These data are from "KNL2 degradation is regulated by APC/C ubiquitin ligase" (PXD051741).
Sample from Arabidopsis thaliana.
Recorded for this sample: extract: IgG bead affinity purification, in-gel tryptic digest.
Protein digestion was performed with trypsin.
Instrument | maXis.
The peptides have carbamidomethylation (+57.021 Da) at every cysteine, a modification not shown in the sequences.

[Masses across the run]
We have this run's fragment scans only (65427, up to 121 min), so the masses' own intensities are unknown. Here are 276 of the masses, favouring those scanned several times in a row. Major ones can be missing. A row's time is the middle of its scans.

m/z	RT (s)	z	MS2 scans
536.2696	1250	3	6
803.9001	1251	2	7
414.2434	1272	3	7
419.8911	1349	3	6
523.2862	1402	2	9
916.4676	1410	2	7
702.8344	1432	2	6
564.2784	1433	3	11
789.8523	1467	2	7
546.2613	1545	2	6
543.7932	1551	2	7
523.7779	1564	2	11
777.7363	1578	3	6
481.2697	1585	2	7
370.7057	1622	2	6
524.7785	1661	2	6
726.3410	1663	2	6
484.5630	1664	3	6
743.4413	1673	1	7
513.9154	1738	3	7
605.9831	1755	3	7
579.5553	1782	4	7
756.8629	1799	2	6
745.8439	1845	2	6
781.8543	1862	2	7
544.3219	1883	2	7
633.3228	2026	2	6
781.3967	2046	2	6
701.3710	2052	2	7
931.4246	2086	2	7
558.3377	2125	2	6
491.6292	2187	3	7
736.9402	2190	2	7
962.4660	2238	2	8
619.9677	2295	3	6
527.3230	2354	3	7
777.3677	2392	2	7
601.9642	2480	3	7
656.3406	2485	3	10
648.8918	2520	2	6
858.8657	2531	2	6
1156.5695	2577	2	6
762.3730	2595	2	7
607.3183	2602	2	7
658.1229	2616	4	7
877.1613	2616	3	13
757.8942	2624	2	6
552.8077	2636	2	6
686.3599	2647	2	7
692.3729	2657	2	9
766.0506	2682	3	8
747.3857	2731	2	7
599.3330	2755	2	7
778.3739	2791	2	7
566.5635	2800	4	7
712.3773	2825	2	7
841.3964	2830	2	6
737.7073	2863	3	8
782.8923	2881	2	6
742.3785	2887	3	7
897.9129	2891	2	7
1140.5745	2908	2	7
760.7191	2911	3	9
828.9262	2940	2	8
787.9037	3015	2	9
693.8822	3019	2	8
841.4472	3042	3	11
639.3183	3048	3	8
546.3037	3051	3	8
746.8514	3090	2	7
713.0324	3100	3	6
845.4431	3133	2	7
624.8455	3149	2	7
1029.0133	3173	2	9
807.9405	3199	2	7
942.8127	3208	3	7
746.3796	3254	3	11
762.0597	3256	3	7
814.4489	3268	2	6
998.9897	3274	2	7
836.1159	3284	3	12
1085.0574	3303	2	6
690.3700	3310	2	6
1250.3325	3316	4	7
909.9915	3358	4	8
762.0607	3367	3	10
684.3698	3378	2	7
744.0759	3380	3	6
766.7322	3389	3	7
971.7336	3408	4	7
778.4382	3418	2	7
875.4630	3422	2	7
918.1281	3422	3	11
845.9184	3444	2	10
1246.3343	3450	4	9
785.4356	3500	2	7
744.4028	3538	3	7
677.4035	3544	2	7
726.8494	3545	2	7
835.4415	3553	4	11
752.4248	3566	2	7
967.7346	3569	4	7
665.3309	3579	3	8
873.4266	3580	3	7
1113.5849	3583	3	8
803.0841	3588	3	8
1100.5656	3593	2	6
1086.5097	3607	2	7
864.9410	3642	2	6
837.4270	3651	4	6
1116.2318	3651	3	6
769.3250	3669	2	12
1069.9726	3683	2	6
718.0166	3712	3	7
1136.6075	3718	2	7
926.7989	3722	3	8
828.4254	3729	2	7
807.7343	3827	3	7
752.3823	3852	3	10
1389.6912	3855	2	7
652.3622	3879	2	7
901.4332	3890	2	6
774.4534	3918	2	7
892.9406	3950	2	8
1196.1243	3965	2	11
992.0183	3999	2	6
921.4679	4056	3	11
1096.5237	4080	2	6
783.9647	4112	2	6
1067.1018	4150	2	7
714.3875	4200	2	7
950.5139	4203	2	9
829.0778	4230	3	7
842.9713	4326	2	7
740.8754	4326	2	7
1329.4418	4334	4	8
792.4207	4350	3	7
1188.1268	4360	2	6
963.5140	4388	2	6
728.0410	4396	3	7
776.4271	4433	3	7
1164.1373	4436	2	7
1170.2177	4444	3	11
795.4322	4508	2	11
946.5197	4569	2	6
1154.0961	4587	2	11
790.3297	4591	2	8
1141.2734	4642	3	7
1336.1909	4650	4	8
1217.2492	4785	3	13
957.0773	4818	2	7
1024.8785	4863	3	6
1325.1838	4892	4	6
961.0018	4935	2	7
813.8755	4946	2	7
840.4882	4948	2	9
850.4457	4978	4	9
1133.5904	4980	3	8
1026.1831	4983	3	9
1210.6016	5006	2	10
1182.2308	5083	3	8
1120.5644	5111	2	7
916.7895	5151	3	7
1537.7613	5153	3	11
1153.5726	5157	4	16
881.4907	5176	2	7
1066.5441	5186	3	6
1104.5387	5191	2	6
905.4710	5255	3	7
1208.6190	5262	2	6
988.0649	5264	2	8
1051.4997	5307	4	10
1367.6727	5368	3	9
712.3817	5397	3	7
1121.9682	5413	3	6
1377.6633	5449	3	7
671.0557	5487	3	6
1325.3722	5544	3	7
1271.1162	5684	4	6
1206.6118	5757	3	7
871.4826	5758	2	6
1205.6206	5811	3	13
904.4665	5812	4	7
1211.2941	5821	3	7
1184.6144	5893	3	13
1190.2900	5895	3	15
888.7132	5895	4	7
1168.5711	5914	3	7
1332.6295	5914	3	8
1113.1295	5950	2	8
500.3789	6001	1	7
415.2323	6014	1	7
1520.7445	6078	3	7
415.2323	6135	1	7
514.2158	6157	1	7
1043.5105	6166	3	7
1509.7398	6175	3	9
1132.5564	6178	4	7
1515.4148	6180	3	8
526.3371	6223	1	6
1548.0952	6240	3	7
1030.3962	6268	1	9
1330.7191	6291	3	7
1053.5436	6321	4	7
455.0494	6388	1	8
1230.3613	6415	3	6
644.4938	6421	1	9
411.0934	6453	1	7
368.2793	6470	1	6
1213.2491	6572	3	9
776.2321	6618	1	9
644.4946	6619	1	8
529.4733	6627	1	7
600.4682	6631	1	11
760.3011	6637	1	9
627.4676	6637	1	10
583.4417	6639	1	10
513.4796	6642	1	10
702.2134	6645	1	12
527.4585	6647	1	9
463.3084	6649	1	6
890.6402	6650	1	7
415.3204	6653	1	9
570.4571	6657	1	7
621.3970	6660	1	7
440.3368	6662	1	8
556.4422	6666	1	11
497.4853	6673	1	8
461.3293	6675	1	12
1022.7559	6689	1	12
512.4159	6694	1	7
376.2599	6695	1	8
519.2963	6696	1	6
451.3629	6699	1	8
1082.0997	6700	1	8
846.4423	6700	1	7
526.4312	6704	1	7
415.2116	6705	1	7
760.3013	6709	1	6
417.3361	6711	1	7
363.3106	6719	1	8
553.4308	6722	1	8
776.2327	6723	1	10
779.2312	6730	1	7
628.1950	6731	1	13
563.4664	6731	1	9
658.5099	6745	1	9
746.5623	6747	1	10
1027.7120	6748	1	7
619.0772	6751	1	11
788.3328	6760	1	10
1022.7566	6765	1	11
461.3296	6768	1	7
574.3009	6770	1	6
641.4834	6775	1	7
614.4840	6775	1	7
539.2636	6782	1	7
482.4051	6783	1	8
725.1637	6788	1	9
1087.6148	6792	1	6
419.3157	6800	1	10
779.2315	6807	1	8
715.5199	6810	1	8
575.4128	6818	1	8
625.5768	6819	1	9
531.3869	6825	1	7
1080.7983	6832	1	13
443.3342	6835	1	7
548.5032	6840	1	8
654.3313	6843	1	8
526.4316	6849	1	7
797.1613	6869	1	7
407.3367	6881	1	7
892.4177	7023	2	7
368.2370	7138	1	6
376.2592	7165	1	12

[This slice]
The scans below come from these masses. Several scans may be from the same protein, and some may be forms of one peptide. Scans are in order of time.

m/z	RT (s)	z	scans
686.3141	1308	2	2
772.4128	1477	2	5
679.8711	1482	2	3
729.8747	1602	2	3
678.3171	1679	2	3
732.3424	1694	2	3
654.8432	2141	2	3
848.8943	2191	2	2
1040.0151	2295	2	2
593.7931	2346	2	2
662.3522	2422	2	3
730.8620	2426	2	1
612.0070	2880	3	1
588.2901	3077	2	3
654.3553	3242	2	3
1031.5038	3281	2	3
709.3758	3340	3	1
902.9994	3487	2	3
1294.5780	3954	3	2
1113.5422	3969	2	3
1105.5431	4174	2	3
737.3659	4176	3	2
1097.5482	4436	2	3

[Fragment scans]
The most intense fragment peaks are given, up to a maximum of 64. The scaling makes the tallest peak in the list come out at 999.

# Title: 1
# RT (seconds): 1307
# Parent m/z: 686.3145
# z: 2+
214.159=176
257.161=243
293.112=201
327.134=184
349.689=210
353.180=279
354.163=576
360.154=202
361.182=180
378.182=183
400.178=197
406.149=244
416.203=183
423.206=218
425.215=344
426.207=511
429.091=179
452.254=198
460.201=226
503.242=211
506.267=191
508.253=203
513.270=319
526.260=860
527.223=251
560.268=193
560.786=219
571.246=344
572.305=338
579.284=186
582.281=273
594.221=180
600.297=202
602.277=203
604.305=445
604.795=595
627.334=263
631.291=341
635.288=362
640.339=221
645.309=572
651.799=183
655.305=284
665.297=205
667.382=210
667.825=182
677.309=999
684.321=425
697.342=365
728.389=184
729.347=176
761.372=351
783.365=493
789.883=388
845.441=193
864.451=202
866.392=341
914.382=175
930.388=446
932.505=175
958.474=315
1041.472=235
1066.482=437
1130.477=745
Interpreted peaks:
425.215 y3 +SYR
526.260 y4 +T
655.305 y5 +E
783.365 y6 +Q
930.388 y7 +M(+15.99)
1130.477 y9 +EA
508.253 y4-18
1066.482 y9-64
353.180 b3-18
354.163 b3-17
571.246 b5-18
214.159 a2
677.309 precursor-18^2+
Potential peptides:
- QIEAM(+15.99)QETSYR (prob. 99%)
Protein: Golgin candidate 5 (GC5, Q0WVL7)

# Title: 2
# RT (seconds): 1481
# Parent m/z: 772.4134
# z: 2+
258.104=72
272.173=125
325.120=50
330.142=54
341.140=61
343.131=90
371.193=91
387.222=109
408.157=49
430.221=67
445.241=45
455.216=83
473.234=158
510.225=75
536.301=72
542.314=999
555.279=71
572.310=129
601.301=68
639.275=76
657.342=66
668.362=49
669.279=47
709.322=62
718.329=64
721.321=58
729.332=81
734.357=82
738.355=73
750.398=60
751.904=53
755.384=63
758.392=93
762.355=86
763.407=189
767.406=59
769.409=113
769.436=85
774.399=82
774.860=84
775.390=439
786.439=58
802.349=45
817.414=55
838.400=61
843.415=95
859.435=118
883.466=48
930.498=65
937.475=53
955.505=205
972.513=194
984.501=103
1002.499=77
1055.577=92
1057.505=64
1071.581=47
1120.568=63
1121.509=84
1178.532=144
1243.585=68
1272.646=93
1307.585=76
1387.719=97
Interpreted peaks:
272.173 y2 +PR
542.314 y4 +NR
657.342 y5 +D
758.392 y6 +T
859.435 y7 +T
430.221 y7^2+
972.513 y8 +L
1071.581 y9 +V
536.301 y9^2+
473.234 b5
572.310 b6 +V
786.439 b8 +LT
1002.499 b10 +TD
1272.646 b12 +NR
955.505 y8-17
343.131 b4-17
455.216 b5-18
555.279 b6-17
668.362 b7-17
769.409 b8-17
984.501 b10-18
445.241 a5
763.407 precursor-18^2+
387.222 int. SSLV
Potential peptides:
- ANSSLVLTTDNRPR (prob. 99%)
Protein: DExH-box ATP-dependent RNA helicase DExH12 (BRR2A, Q9SYP1)

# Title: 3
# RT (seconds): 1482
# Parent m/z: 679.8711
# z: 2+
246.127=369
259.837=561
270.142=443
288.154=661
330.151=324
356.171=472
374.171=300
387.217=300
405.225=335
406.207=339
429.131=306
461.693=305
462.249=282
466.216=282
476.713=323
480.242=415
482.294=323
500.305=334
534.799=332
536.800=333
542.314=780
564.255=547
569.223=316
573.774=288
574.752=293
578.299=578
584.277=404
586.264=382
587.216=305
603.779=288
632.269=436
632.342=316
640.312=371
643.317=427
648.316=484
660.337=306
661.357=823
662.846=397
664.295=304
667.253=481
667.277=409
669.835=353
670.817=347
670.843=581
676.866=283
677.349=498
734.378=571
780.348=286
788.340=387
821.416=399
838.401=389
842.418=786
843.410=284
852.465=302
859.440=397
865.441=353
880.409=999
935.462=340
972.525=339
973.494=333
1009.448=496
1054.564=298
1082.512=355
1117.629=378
Against scan 2, this peptide measures about 185.08 Da lighter. The peaks in common include scan 2's y4, y7 and y8. Shifted by that mass: scan 2's b5 to 288.154 (b3 here), b6 to 387.217 (b4 here).
Interpreted peaks:
542.314 y4
859.440 y7 +TTD
972.525 y8 +L
288.154 b3 +SSL
387.217 b4 +V
500.305 b5 +L
640.312 y5-17
842.418 y7-17
1054.564 y9-17
270.142 b3-18
482.294 b5-18
Potential peptides:
- SSLVLTTDNRPR (prob. 60%)
Protein: DExH-box ATP-dependent RNA helicase DExH12 (BRR2A, Q9SYP1), if the peptide is right

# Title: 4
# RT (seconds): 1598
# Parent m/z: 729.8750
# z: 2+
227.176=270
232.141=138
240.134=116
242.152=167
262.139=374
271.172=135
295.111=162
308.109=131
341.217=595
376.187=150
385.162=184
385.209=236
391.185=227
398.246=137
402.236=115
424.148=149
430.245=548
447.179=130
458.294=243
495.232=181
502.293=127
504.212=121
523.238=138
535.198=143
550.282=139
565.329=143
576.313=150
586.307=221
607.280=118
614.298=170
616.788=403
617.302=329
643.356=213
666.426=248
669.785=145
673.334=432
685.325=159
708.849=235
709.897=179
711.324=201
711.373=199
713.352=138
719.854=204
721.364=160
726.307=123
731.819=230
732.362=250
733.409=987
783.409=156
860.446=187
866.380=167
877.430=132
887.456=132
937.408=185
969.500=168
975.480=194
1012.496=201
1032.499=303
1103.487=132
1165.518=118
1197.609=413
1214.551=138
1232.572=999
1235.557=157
Interpreted peaks:
262.139 y2 +DK
391.185 y3 +E
860.446 y7
975.480 y8 +D
1032.499 y9 +G
1232.572 y11 +AE
616.788 y11^2+
673.334 y12^2+ +L
227.176 b2 +IL
969.500 b9
1197.609 b11 +VE
1214.551 y11-18
721.364 precursor-17^2+
Potential peptides:
- ILAEGDDRVVEDK (prob. 99%)
Protein: DExH-box ATP-dependent RNA helicase DExH12 (BRR2A, Q9SYP1)

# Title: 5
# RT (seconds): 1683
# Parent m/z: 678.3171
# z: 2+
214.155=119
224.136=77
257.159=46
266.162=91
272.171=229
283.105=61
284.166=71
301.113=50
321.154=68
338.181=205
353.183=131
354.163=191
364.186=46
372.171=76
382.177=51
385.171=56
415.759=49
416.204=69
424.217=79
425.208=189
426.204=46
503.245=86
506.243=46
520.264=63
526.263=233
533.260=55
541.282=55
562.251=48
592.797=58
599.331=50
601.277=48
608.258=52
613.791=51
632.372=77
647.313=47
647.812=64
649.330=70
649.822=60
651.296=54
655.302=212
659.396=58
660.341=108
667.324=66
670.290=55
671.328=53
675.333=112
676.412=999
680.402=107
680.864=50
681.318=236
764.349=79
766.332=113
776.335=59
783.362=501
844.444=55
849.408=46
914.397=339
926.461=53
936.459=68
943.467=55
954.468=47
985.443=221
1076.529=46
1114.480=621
Compared with scan 1, this peptide measures about 15.99 Da lighter. Recurring here: that scan's y3, y4, y5 and y6. Shifted by that mass: scan 1's y7 to 914.397, y9 to 1114.480.
Interpreted peaks:
338.181 y2 +YR
425.208 y3 +S
526.263 y4 +T
655.302 y5 +E
783.362 y6 +Q
914.397 y7 +M
985.443 y8 +A
1114.480 y9 +E
321.154 y2-17
766.332 y6-17
224.136 b2-18
353.183 b3-18
354.163 b3-17
424.217 b4-18
214.155 a2
Potential peptides:
- QIEAMQETSYR (prob. 99%)
Protein: Golgin candidate 5 (GC5, Q0WVL7)

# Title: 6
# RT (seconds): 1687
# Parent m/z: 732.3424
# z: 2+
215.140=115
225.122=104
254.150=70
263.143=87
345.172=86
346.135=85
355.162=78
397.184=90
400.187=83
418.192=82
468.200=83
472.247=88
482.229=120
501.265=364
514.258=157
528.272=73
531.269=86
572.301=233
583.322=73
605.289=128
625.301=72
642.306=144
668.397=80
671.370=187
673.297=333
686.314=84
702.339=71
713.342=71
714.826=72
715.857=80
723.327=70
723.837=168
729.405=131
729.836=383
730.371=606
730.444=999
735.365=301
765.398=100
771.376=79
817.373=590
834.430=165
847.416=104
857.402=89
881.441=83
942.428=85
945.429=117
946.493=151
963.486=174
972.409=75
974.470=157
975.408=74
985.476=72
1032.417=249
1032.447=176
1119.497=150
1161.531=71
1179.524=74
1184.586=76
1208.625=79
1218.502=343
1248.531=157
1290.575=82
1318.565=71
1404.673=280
Interpreted peaks:
625.301 y11^2+
975.408 b9
1032.417 b10 +G
1218.502 b11 +W
472.247 y4-17
1161.531 y10-17
723.327 precursor-18^2+
723.837 precursor-17^2+
Potential peptides:
- DVADRDSESGWVK (prob. 90%)
Protein: DExH-box ATP-dependent RNA helicase DExH12 (BRR2A, Q9SYP1)

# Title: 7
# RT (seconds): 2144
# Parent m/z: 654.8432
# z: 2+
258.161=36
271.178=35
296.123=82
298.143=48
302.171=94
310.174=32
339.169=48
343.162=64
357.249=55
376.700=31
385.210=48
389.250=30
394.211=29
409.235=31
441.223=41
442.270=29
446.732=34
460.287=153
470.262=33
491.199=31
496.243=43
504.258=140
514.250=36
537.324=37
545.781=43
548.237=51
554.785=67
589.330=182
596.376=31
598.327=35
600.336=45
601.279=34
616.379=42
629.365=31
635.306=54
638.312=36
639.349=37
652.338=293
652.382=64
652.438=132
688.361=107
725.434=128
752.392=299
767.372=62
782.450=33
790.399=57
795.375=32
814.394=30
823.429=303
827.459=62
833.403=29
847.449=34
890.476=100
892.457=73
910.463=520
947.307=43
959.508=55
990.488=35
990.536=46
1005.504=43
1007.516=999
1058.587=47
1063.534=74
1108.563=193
Interpreted peaks:
389.250 y3 +TLR
460.287 y4 +A
589.330 y5 +E
752.392 y6 +Y
376.700 y6^2+
823.429 y7 +A
910.463 y8 +S
1007.516 y9 +P
504.258 y9^2+
1108.563 y10 +T
554.785 y10^2+
302.171 b3 +SIT
271.178 y2-17
892.457 y8-18
446.732 y8-18^2+
990.488 y9-17
545.781 y10-18^2+
548.237 int. PSAYE
Potential peptides:
- SITPSAYEATLR (prob. 99%)
Protein: Golgin candidate 5 (GC5, Q0WVL7)

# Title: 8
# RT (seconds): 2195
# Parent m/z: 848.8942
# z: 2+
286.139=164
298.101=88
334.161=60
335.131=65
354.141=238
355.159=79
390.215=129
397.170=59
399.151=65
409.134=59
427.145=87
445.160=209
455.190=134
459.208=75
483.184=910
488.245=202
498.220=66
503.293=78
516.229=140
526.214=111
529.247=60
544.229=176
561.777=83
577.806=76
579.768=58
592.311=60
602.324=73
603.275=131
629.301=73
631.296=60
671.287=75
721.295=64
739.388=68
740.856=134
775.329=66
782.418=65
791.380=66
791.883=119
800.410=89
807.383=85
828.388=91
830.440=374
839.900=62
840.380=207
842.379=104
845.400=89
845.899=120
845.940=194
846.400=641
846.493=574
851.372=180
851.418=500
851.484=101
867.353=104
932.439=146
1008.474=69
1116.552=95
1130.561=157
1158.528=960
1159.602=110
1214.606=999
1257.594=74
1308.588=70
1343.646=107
Interpreted peaks:
390.215 y3 +WGK
503.293 y4 +L
830.440 y7 +PET
1214.606 y11
1343.646 y12 +E
740.856 y13^2+ +H
791.380 y14^2+ +T
354.141 b3 +DTH
483.184 b4 +E
867.353 b8
455.190 a4
840.380 precursor-17^2+
791.883 y14^2+ 13C
Potential peptides:
- DTHEPTGEPETLWGK (prob. 99%)
Protein: DExH-box ATP-dependent RNA helicase DExH12 (BRR2A, Q9SYP1)

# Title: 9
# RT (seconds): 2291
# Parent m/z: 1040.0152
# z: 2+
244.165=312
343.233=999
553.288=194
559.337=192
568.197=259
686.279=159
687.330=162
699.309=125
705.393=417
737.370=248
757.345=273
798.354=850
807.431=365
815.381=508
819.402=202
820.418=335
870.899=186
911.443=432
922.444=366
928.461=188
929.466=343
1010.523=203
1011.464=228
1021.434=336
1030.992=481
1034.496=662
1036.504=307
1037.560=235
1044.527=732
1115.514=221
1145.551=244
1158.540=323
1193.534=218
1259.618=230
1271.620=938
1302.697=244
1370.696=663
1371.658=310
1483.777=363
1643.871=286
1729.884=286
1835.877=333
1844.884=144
Interpreted peaks:
244.165 y2 +PK
705.393 y6
820.418 y7 +D
1036.504 y9 +TD
1259.618 b11
1835.877 b16
1030.992 precursor-18^2+
Potential peptides:
- LREESVLTDTDDAVYQPK (prob. 60%)
Protein: DExH-box ATP-dependent RNA helicase DExH12 (BRR2A, Q9SYP1), if the peptide is right

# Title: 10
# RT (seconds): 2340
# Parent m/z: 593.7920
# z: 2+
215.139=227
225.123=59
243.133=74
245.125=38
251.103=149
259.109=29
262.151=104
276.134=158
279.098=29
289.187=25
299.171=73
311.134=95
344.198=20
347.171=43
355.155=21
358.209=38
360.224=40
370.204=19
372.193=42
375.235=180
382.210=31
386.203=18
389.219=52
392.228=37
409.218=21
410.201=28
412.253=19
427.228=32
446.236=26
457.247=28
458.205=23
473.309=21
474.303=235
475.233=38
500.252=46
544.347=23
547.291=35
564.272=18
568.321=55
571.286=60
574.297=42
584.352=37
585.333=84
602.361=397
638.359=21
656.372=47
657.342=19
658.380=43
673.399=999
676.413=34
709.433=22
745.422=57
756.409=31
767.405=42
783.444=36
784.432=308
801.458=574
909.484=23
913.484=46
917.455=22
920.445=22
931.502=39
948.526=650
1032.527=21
Interpreted peaks:
289.187 y3 +AAK
360.224 y4 +A
473.309 y5 +L
544.347 y6 +A
745.422 y8 +SN
279.098 b2 +DY
446.236 y9-17^2+
251.103 a2
Potential peptides:
- DYYSNALAAAK (prob. 90%)
Protein: Golgin candidate 5 (GC5, Q0WVL7)

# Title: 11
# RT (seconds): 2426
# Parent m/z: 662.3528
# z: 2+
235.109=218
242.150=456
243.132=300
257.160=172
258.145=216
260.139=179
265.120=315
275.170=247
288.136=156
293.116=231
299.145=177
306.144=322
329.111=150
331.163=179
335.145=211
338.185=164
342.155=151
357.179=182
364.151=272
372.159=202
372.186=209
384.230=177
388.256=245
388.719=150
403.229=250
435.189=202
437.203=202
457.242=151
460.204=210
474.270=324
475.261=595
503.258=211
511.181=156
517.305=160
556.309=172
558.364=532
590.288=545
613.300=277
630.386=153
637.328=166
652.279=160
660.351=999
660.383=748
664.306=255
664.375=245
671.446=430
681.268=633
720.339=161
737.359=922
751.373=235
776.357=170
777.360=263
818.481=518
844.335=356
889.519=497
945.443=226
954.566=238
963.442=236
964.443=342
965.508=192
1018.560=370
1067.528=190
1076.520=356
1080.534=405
Interpreted peaks:
275.170 y2 +QK
388.256 y3 +I
558.364 y5 +GL
671.446 y6 +L
818.481 y7 +M(+15.99)
889.519 y8 +A
1018.560 y9 +E
306.144 b3 +AAY
435.189 b4 +E
257.160 y2-18
258.145 y2-17
954.566 y9-64
288.136 b3-18
Potential peptides:
- AAYEAM(+15.99)LGLIQK (prob. 99%)
Protein: DExH-box ATP-dependent RNA helicase DExH12 (BRR2A, Q9SYP1)

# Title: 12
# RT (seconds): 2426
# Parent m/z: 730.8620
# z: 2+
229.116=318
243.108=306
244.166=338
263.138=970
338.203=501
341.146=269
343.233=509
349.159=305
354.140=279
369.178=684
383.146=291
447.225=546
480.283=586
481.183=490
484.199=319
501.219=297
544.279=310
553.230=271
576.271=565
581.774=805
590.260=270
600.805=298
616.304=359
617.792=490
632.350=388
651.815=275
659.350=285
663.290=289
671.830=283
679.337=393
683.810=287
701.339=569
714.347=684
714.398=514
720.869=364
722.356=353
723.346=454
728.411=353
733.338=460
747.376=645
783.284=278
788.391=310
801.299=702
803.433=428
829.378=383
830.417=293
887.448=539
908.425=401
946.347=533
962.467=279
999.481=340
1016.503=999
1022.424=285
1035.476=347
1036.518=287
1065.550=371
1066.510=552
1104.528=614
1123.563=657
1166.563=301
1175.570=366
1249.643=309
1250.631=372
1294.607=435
Interpreted peaks:
632.350 y5
747.376 y6 +D
1175.570 y10
714.347 b6
829.378 b7 +D
349.159 b6-17^2+
722.356 precursor-17^2+
Potential peptides:
- ERDVVDDMVNIR (prob. 90%)
Protein: DExH-box ATP-dependent RNA helicase DExH12 (BRR2A, Q9SYP1)

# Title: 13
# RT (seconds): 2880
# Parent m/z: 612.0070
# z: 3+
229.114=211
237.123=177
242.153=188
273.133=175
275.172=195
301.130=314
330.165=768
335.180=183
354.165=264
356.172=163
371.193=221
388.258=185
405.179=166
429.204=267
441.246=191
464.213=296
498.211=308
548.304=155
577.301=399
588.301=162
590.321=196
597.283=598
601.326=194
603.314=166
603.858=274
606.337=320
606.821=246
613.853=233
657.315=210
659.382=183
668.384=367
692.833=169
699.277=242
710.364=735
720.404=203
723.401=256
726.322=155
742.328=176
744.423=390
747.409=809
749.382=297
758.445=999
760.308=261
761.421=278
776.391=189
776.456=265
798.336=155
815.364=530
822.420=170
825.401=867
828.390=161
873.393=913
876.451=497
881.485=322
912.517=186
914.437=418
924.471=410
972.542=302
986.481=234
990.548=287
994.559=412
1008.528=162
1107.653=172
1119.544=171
Interpreted peaks:
275.172 y2 +QK
388.258 y3 +I
744.423 y6 +NEL
881.485 y7 +H
441.246 y7^2+
994.559 y8 +L
1107.653 y9 +L
603.858 y10^2+ +V
668.384 y11^2+ +E
371.193 b3 +QEL
659.382 y11-18^2+
354.165 b3-17
606.337 precursor-17^3+
Potential peptides:
- QELQEVLLHNELIQK (prob. 99%)
Protein: Golgin candidate 5 (GC5, Q0WVL7)

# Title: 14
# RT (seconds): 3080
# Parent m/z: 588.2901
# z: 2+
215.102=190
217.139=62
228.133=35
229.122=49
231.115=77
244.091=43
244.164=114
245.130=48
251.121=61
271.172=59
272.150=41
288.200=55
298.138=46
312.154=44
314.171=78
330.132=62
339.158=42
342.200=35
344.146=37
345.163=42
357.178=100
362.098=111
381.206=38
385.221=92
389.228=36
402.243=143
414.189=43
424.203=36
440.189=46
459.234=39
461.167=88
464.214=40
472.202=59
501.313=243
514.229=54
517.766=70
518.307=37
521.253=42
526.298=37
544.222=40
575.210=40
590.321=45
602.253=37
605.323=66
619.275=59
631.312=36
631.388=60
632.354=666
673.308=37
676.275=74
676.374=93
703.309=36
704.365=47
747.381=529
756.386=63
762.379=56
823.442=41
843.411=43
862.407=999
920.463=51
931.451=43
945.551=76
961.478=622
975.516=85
Relative to scan 12, the neutral mass is about 285.14 Da lighter. Recurring here: scan 12's y5 and y6. Moved by the same mass: that scan's b7 to 544.222 (b5 here).
Interpreted peaks:
288.200 y2 +IR
402.243 y3 +N
501.313 y4 +V
632.354 y5 +M
747.381 y6 +D
862.407 y7 +D
961.478 y8 +V
215.102 b2 +DV
314.171 b3 +V
544.222 b5 +DD
385.221 y3-17
228.133 int. NI
231.115 int. MV
461.167 int. VDDM
Potential peptides:
- DVVDDMVNIR (prob. 99%)
Protein: DExH-box ATP-dependent RNA helicase DExH12 (BRR2A, Q9SYP1)

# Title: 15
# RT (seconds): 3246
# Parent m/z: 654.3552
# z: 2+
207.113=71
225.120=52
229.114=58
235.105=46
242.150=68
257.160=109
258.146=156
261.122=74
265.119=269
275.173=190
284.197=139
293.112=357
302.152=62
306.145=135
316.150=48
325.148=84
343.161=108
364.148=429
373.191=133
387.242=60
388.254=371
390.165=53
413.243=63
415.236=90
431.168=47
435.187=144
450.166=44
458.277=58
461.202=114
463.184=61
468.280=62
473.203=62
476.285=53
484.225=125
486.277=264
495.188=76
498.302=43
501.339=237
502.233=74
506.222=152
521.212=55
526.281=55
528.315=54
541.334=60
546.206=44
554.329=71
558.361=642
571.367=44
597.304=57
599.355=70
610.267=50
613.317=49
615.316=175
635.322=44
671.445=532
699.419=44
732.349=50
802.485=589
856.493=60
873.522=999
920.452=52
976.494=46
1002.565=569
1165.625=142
Compared with scan 11, the neutral mass is about 16.00 Da lighter. The peaks in common include that scan's b3, b4, y2, y3, y5 and y6. Shifted by that mass: that scan's y7 to 802.485, y8 to 873.522, y9 to 1002.565.
Interpreted peaks:
275.173 y2 +QK
388.254 y3 +I
501.339 y4 +L
558.361 y5 +G
671.445 y6 +L
802.485 y7 +M
873.522 y8 +A
1002.565 y9 +E
1165.625 y10 +Y
306.145 b3 +AAY
435.187 b4 +E
506.222 b5 +A
920.452 b9
257.160 y2-18
258.146 y2-17
541.334 y5-17
856.493 y8-17
242.150 int. IQ
265.119 int. YE-28
284.197 int. LGL
293.112 int. YE
302.152 int. MLG
364.148 int. AYE
373.191 int. AMLG
415.236 int. MLGL
495.188 int. YEAM
Potential peptides:
- AAYEAMLGLIQK (prob. 99%)
Protein: DExH-box ATP-dependent RNA helicase DExH12 (BRR2A, Q9SYP1)

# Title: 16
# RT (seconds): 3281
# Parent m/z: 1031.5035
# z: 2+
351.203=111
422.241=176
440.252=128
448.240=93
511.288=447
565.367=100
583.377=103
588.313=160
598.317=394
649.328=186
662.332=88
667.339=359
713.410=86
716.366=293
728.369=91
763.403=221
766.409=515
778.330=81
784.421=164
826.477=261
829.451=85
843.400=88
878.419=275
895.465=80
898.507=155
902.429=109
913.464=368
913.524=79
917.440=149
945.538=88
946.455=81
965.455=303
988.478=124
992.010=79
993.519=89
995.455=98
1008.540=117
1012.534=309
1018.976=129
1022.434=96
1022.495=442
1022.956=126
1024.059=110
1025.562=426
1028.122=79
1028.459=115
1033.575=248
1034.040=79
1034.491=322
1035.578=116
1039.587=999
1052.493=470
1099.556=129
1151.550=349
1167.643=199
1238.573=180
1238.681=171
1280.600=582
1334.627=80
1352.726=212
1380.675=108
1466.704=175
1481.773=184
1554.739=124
Interpreted peaks:
662.332 y6
1334.627 y12
728.369 b6
1022.495 precursor-18^2+
Potential peptides:
- EKDEIINQVMAEGEELSK (prob. 55%)
- QVRSPCLGDKFSSMHGQK (prob. 15%)
Protein: Golgin candidate 5 (GC5, Q0WVL7), if the peptide is right

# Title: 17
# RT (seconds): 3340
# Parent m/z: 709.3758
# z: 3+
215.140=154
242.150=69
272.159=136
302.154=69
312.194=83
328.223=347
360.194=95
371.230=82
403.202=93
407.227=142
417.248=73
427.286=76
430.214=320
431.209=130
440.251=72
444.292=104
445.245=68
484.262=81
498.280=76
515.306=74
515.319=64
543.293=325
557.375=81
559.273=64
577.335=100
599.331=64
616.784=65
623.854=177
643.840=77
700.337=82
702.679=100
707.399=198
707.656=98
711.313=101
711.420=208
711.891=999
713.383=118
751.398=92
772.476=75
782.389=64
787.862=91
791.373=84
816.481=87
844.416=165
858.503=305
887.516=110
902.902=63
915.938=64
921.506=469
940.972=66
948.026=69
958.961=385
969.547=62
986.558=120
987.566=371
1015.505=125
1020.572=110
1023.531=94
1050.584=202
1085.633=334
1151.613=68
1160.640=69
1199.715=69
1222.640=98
Interpreted peaks: no ion series assigned
Potential peptides: unassigned

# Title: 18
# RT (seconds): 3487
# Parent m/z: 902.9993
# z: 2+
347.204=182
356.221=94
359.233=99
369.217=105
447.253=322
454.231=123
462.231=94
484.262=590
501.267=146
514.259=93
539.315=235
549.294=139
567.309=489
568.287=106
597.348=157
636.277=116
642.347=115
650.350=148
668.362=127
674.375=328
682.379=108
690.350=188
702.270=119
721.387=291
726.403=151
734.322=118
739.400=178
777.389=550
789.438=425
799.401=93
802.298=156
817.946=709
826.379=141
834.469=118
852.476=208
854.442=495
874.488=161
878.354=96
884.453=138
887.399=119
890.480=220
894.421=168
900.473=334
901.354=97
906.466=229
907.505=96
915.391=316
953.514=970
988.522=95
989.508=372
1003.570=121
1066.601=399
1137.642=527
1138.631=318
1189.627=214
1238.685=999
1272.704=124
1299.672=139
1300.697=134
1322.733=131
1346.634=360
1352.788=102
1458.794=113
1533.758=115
Interpreted peaks:
347.204 y3 +ATR
484.262 y4 +H
597.348 y5 +L
854.442 y7 +EQ
953.514 y8 +V
1066.601 y9 +I
1137.642 y10 +A
1238.685 y11 +T
789.438 y14^2+ +PEL
817.946 y15^2+ +G
874.488 y16^2+ +L
454.231 b5
567.309 b6 +L
668.362 b7 +T
739.400 b8 +A
852.476 b9 +I
1458.794 b14
650.350 b7-18
721.387 b8-18
834.469 b9-18
539.315 a6
Potential peptides:
- GLGPELTAIVEQLHATR (prob. 99%)
Protein: DExH-box ATP-dependent RNA helicase DExH12 (BRR2A, Q9SYP1)

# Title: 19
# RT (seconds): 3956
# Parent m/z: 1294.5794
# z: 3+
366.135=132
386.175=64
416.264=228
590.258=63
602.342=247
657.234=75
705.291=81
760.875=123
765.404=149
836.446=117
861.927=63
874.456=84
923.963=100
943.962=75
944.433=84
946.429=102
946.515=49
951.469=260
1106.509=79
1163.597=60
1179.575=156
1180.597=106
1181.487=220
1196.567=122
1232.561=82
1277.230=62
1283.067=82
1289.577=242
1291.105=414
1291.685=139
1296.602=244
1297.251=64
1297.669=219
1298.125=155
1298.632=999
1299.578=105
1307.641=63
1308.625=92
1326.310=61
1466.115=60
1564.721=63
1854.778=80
Interpreted peaks:
416.264 y3 +LQR
602.342 y4 +W
765.404 y5 +Y
836.446 y6 +A
951.469 y7 +D
1179.575 y9 +DI
1307.641 y10 +Q
760.875 y12^2+ +NV
874.456 y14^2+ +NL
1196.567 y21^2+
1289.577 y23^2+ +DA
590.258 b6
705.291 b7 +D
946.429 b10 +AGI
Potential peptides:
- TGGM(+15.99)QVDAGINDEDAGDANEGTNLNVQDIDAYWLQR (prob. 90%)
Protein: DExH-box ATP-dependent RNA helicase DExH12 (BRR2A, Q9SYP1)

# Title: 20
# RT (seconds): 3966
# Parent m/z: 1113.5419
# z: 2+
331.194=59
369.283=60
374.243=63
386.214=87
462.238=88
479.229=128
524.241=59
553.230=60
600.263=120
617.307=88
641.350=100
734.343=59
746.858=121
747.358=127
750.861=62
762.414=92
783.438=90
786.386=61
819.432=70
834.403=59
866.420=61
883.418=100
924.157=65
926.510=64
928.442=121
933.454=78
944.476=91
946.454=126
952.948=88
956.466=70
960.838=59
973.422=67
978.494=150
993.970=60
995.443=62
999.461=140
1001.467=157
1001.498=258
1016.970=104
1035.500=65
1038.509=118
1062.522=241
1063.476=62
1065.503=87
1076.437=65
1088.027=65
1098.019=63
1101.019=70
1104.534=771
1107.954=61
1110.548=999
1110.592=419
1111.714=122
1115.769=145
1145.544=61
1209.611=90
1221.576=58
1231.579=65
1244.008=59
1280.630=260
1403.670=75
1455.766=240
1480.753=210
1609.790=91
Interpreted peaks:
479.229 y4
762.414 y7 +GLL
819.432 y8 +G
1062.522 y10 +DQ
1209.611 y11 +F
1280.630 y12 +A
1480.753 y14 +SL
1609.790 y15 +E
617.307 b5
946.454 b8 +ESL
600.263 b5-17
928.442 b8-18
1104.534 precursor-18^2+
Potential peptides:
- QM(+15.99)LDLESLAFDQGGLLM(+15.99)ANK (prob. 90%)
Protein: DExH-box ATP-dependent RNA helicase DExH12 (BRR2A, Q9SYP1)

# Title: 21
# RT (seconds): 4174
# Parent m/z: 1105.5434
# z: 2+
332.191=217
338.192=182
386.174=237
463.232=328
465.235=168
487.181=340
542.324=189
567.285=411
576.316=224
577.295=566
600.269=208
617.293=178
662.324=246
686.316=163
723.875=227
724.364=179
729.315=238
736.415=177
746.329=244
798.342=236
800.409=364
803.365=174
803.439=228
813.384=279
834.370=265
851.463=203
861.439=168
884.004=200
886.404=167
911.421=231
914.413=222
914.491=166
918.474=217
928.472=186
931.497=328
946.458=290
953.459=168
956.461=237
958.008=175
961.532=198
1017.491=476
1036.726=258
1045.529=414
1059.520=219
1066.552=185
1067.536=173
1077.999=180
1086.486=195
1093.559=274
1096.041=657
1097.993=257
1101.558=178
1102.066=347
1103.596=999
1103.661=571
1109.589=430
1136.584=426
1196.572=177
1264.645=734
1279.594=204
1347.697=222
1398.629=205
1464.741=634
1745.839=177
Against scan 20, the neutral mass is about 16.00 Da lighter. Shared peaks include that scan's b5 and b8. Shifted by that mass: scan 20's y4 to 463.232, y8 to 803.439, y12 to 1264.645, y14 to 1464.741.
Interpreted peaks:
332.191 y3 +ANK
463.232 y4 +M
576.316 y5 +L
803.439 y8 +GGL
931.497 y9 +Q
1264.645 y12 +AFD
1464.741 y14 +SL
617.293 b5
746.329 b6 +E
946.458 b8 +SL
1017.491 b9 +A
1279.594 b11 +FD
723.875 y14-18^2+
724.364 y14-17^2+
487.181 b4-17
600.269 b5-17
729.315 b6-17
Potential peptides:
- QM(+15.99)LDLESLAFDQGGLLMANK (prob. 90%)
Protein: DExH-box ATP-dependent RNA helicase DExH12 (BRR2A, Q9SYP1)

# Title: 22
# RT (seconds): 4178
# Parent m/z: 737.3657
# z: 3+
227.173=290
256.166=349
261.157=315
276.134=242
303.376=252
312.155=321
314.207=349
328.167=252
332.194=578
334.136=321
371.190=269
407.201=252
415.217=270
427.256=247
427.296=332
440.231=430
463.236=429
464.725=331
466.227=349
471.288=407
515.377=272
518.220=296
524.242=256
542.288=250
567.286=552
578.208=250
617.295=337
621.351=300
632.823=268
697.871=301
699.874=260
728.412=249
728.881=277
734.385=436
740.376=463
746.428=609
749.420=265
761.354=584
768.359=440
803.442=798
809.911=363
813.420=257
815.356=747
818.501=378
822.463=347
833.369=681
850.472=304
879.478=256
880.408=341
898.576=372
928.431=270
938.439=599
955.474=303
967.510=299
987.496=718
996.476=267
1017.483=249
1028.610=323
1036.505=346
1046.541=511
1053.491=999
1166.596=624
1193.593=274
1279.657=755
Same neutral mass as scan 21, at another charge and at about the same time. The peaks in common include scan 21's b5, b9, y3, y4 and y8.
Interpreted peaks:
261.157 y2 +NK
332.194 y3 +A
463.236 y4 +M
746.428 y7 +GLL
803.442 y8 +G
1046.541 y10 +DQ
1193.593 y11 +F
632.823 y12^2+ +A
617.295 b5
833.369 b7 +ES
1017.483 b9 +LA
815.356 b7-18
928.431 b8-18
Potential peptides:
- QM(+15.99)LDLESLAFDQGGLLMANK (prob. 99%)
Protein: DExH-box ATP-dependent RNA helicase DExH12 (BRR2A, Q9SYP1)

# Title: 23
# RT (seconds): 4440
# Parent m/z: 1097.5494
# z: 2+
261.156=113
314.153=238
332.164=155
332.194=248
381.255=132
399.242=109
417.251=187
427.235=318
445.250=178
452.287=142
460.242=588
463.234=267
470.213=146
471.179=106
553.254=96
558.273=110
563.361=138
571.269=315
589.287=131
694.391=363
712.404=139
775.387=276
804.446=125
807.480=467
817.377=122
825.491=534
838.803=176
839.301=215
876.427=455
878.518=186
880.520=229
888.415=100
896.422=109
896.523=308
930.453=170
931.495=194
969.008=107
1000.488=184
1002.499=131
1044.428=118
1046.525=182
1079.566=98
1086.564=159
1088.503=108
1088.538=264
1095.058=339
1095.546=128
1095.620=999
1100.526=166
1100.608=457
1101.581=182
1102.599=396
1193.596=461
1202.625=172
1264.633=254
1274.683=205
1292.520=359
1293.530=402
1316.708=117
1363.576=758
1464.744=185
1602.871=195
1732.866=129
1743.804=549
Against scan 21, this peptide measures about 15.99 Da lighter. Shared peaks include that scan's y3, y4, y9, y12 and y14. Shifted by that mass: scan 21's b8 to 930.453.
Interpreted peaks:
261.156 y2 +NK
332.194 y3 +A
463.234 y4 +M
931.495 y9
1046.525 y10 +D
1193.596 y11 +F
1264.633 y12 +A
1464.744 y14 +SL
817.377 b7
930.453 b8 +L
470.213 b4-18
1088.538 precursor-18^2+
Potential peptides:
- QMLDLESLAFDQGGLLMANK (prob. 90%)
Protein: DExH-box ATP-dependent RNA helicase DExH12 (BRR2A, Q9SYP1)

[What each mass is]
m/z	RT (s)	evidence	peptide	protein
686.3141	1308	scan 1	QIEAM(+15.99)QETSYR	GC5
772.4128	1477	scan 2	ANSSLVLTTDNRPR	BRR2A
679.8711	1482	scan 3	SSLVLTTDNRPR (uncertain)	BRR2A, if the peptide is right
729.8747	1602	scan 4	ILAEGDDRVVEDK	BRR2A
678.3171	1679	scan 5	QIEAMQETSYR	GC5
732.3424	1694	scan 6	DVADRDSESGWVK	BRR2A
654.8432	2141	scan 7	SITPSAYEATLR	GC5
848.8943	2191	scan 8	DTHEPTGEPETLWGK	BRR2A
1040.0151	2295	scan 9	LREESVLTDTDDAVYQPK (uncertain)	BRR2A, if the peptide is right
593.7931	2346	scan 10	DYYSNALAAAK	GC5
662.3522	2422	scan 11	AAYEAM(+15.99)LGLIQK	BRR2A
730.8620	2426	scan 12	ERDVVDDMVNIR	BRR2A
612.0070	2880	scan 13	QELQEVLLHNELIQK	GC5
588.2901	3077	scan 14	DVVDDMVNIR	BRR2A
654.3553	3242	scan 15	AAYEAMLGLIQK	BRR2A
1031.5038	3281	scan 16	EKDEIINQVMAEGEELSK (uncertain)	GC5, if the peptide is right
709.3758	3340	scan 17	unknown	-
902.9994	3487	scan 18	GLGPELTAIVEQLHATR	BRR2A
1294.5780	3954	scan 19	TGGM(+15.99)QVDAGINDEDAGDANEGTNLNVQDIDAYWLQR	BRR2A
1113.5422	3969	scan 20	QM(+15.99)LDLESLAFDQGGLLM(+15.99)ANK	BRR2A
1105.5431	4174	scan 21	QM(+15.99)LDLESLAFDQGGLLMANK	BRR2A
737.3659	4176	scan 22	QM(+15.99)LDLESLAFDQGGLLMANK	BRR2A
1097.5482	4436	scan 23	QMLDLESLAFDQGGLLMANK	BRR2A

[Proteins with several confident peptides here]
- Scans 1, 5, 7, 10 and 13: 4 peptides of Golgin candidate 5 (GC5, Q0WVL7). These scans cover residues 524-534, 626-636, 745-759 and 847-858 of its 956 residues. Scan 16 may belong here too.
- Scans 2, 4, 6, 8, 11, 12, 14, 15, 18, 19, 20, 21, 22 and 23: 10 peptides of DExH-box ATP-dependent RNA helicase DExH12 (BRR2A, Q9SYP1). These scans cover residues 21-49, 78-89, 119-130, 246-281, 306-318, 365-381, 416-428 and 432-451 of its 2171 residues. Scans 3 and 9 may belong here too.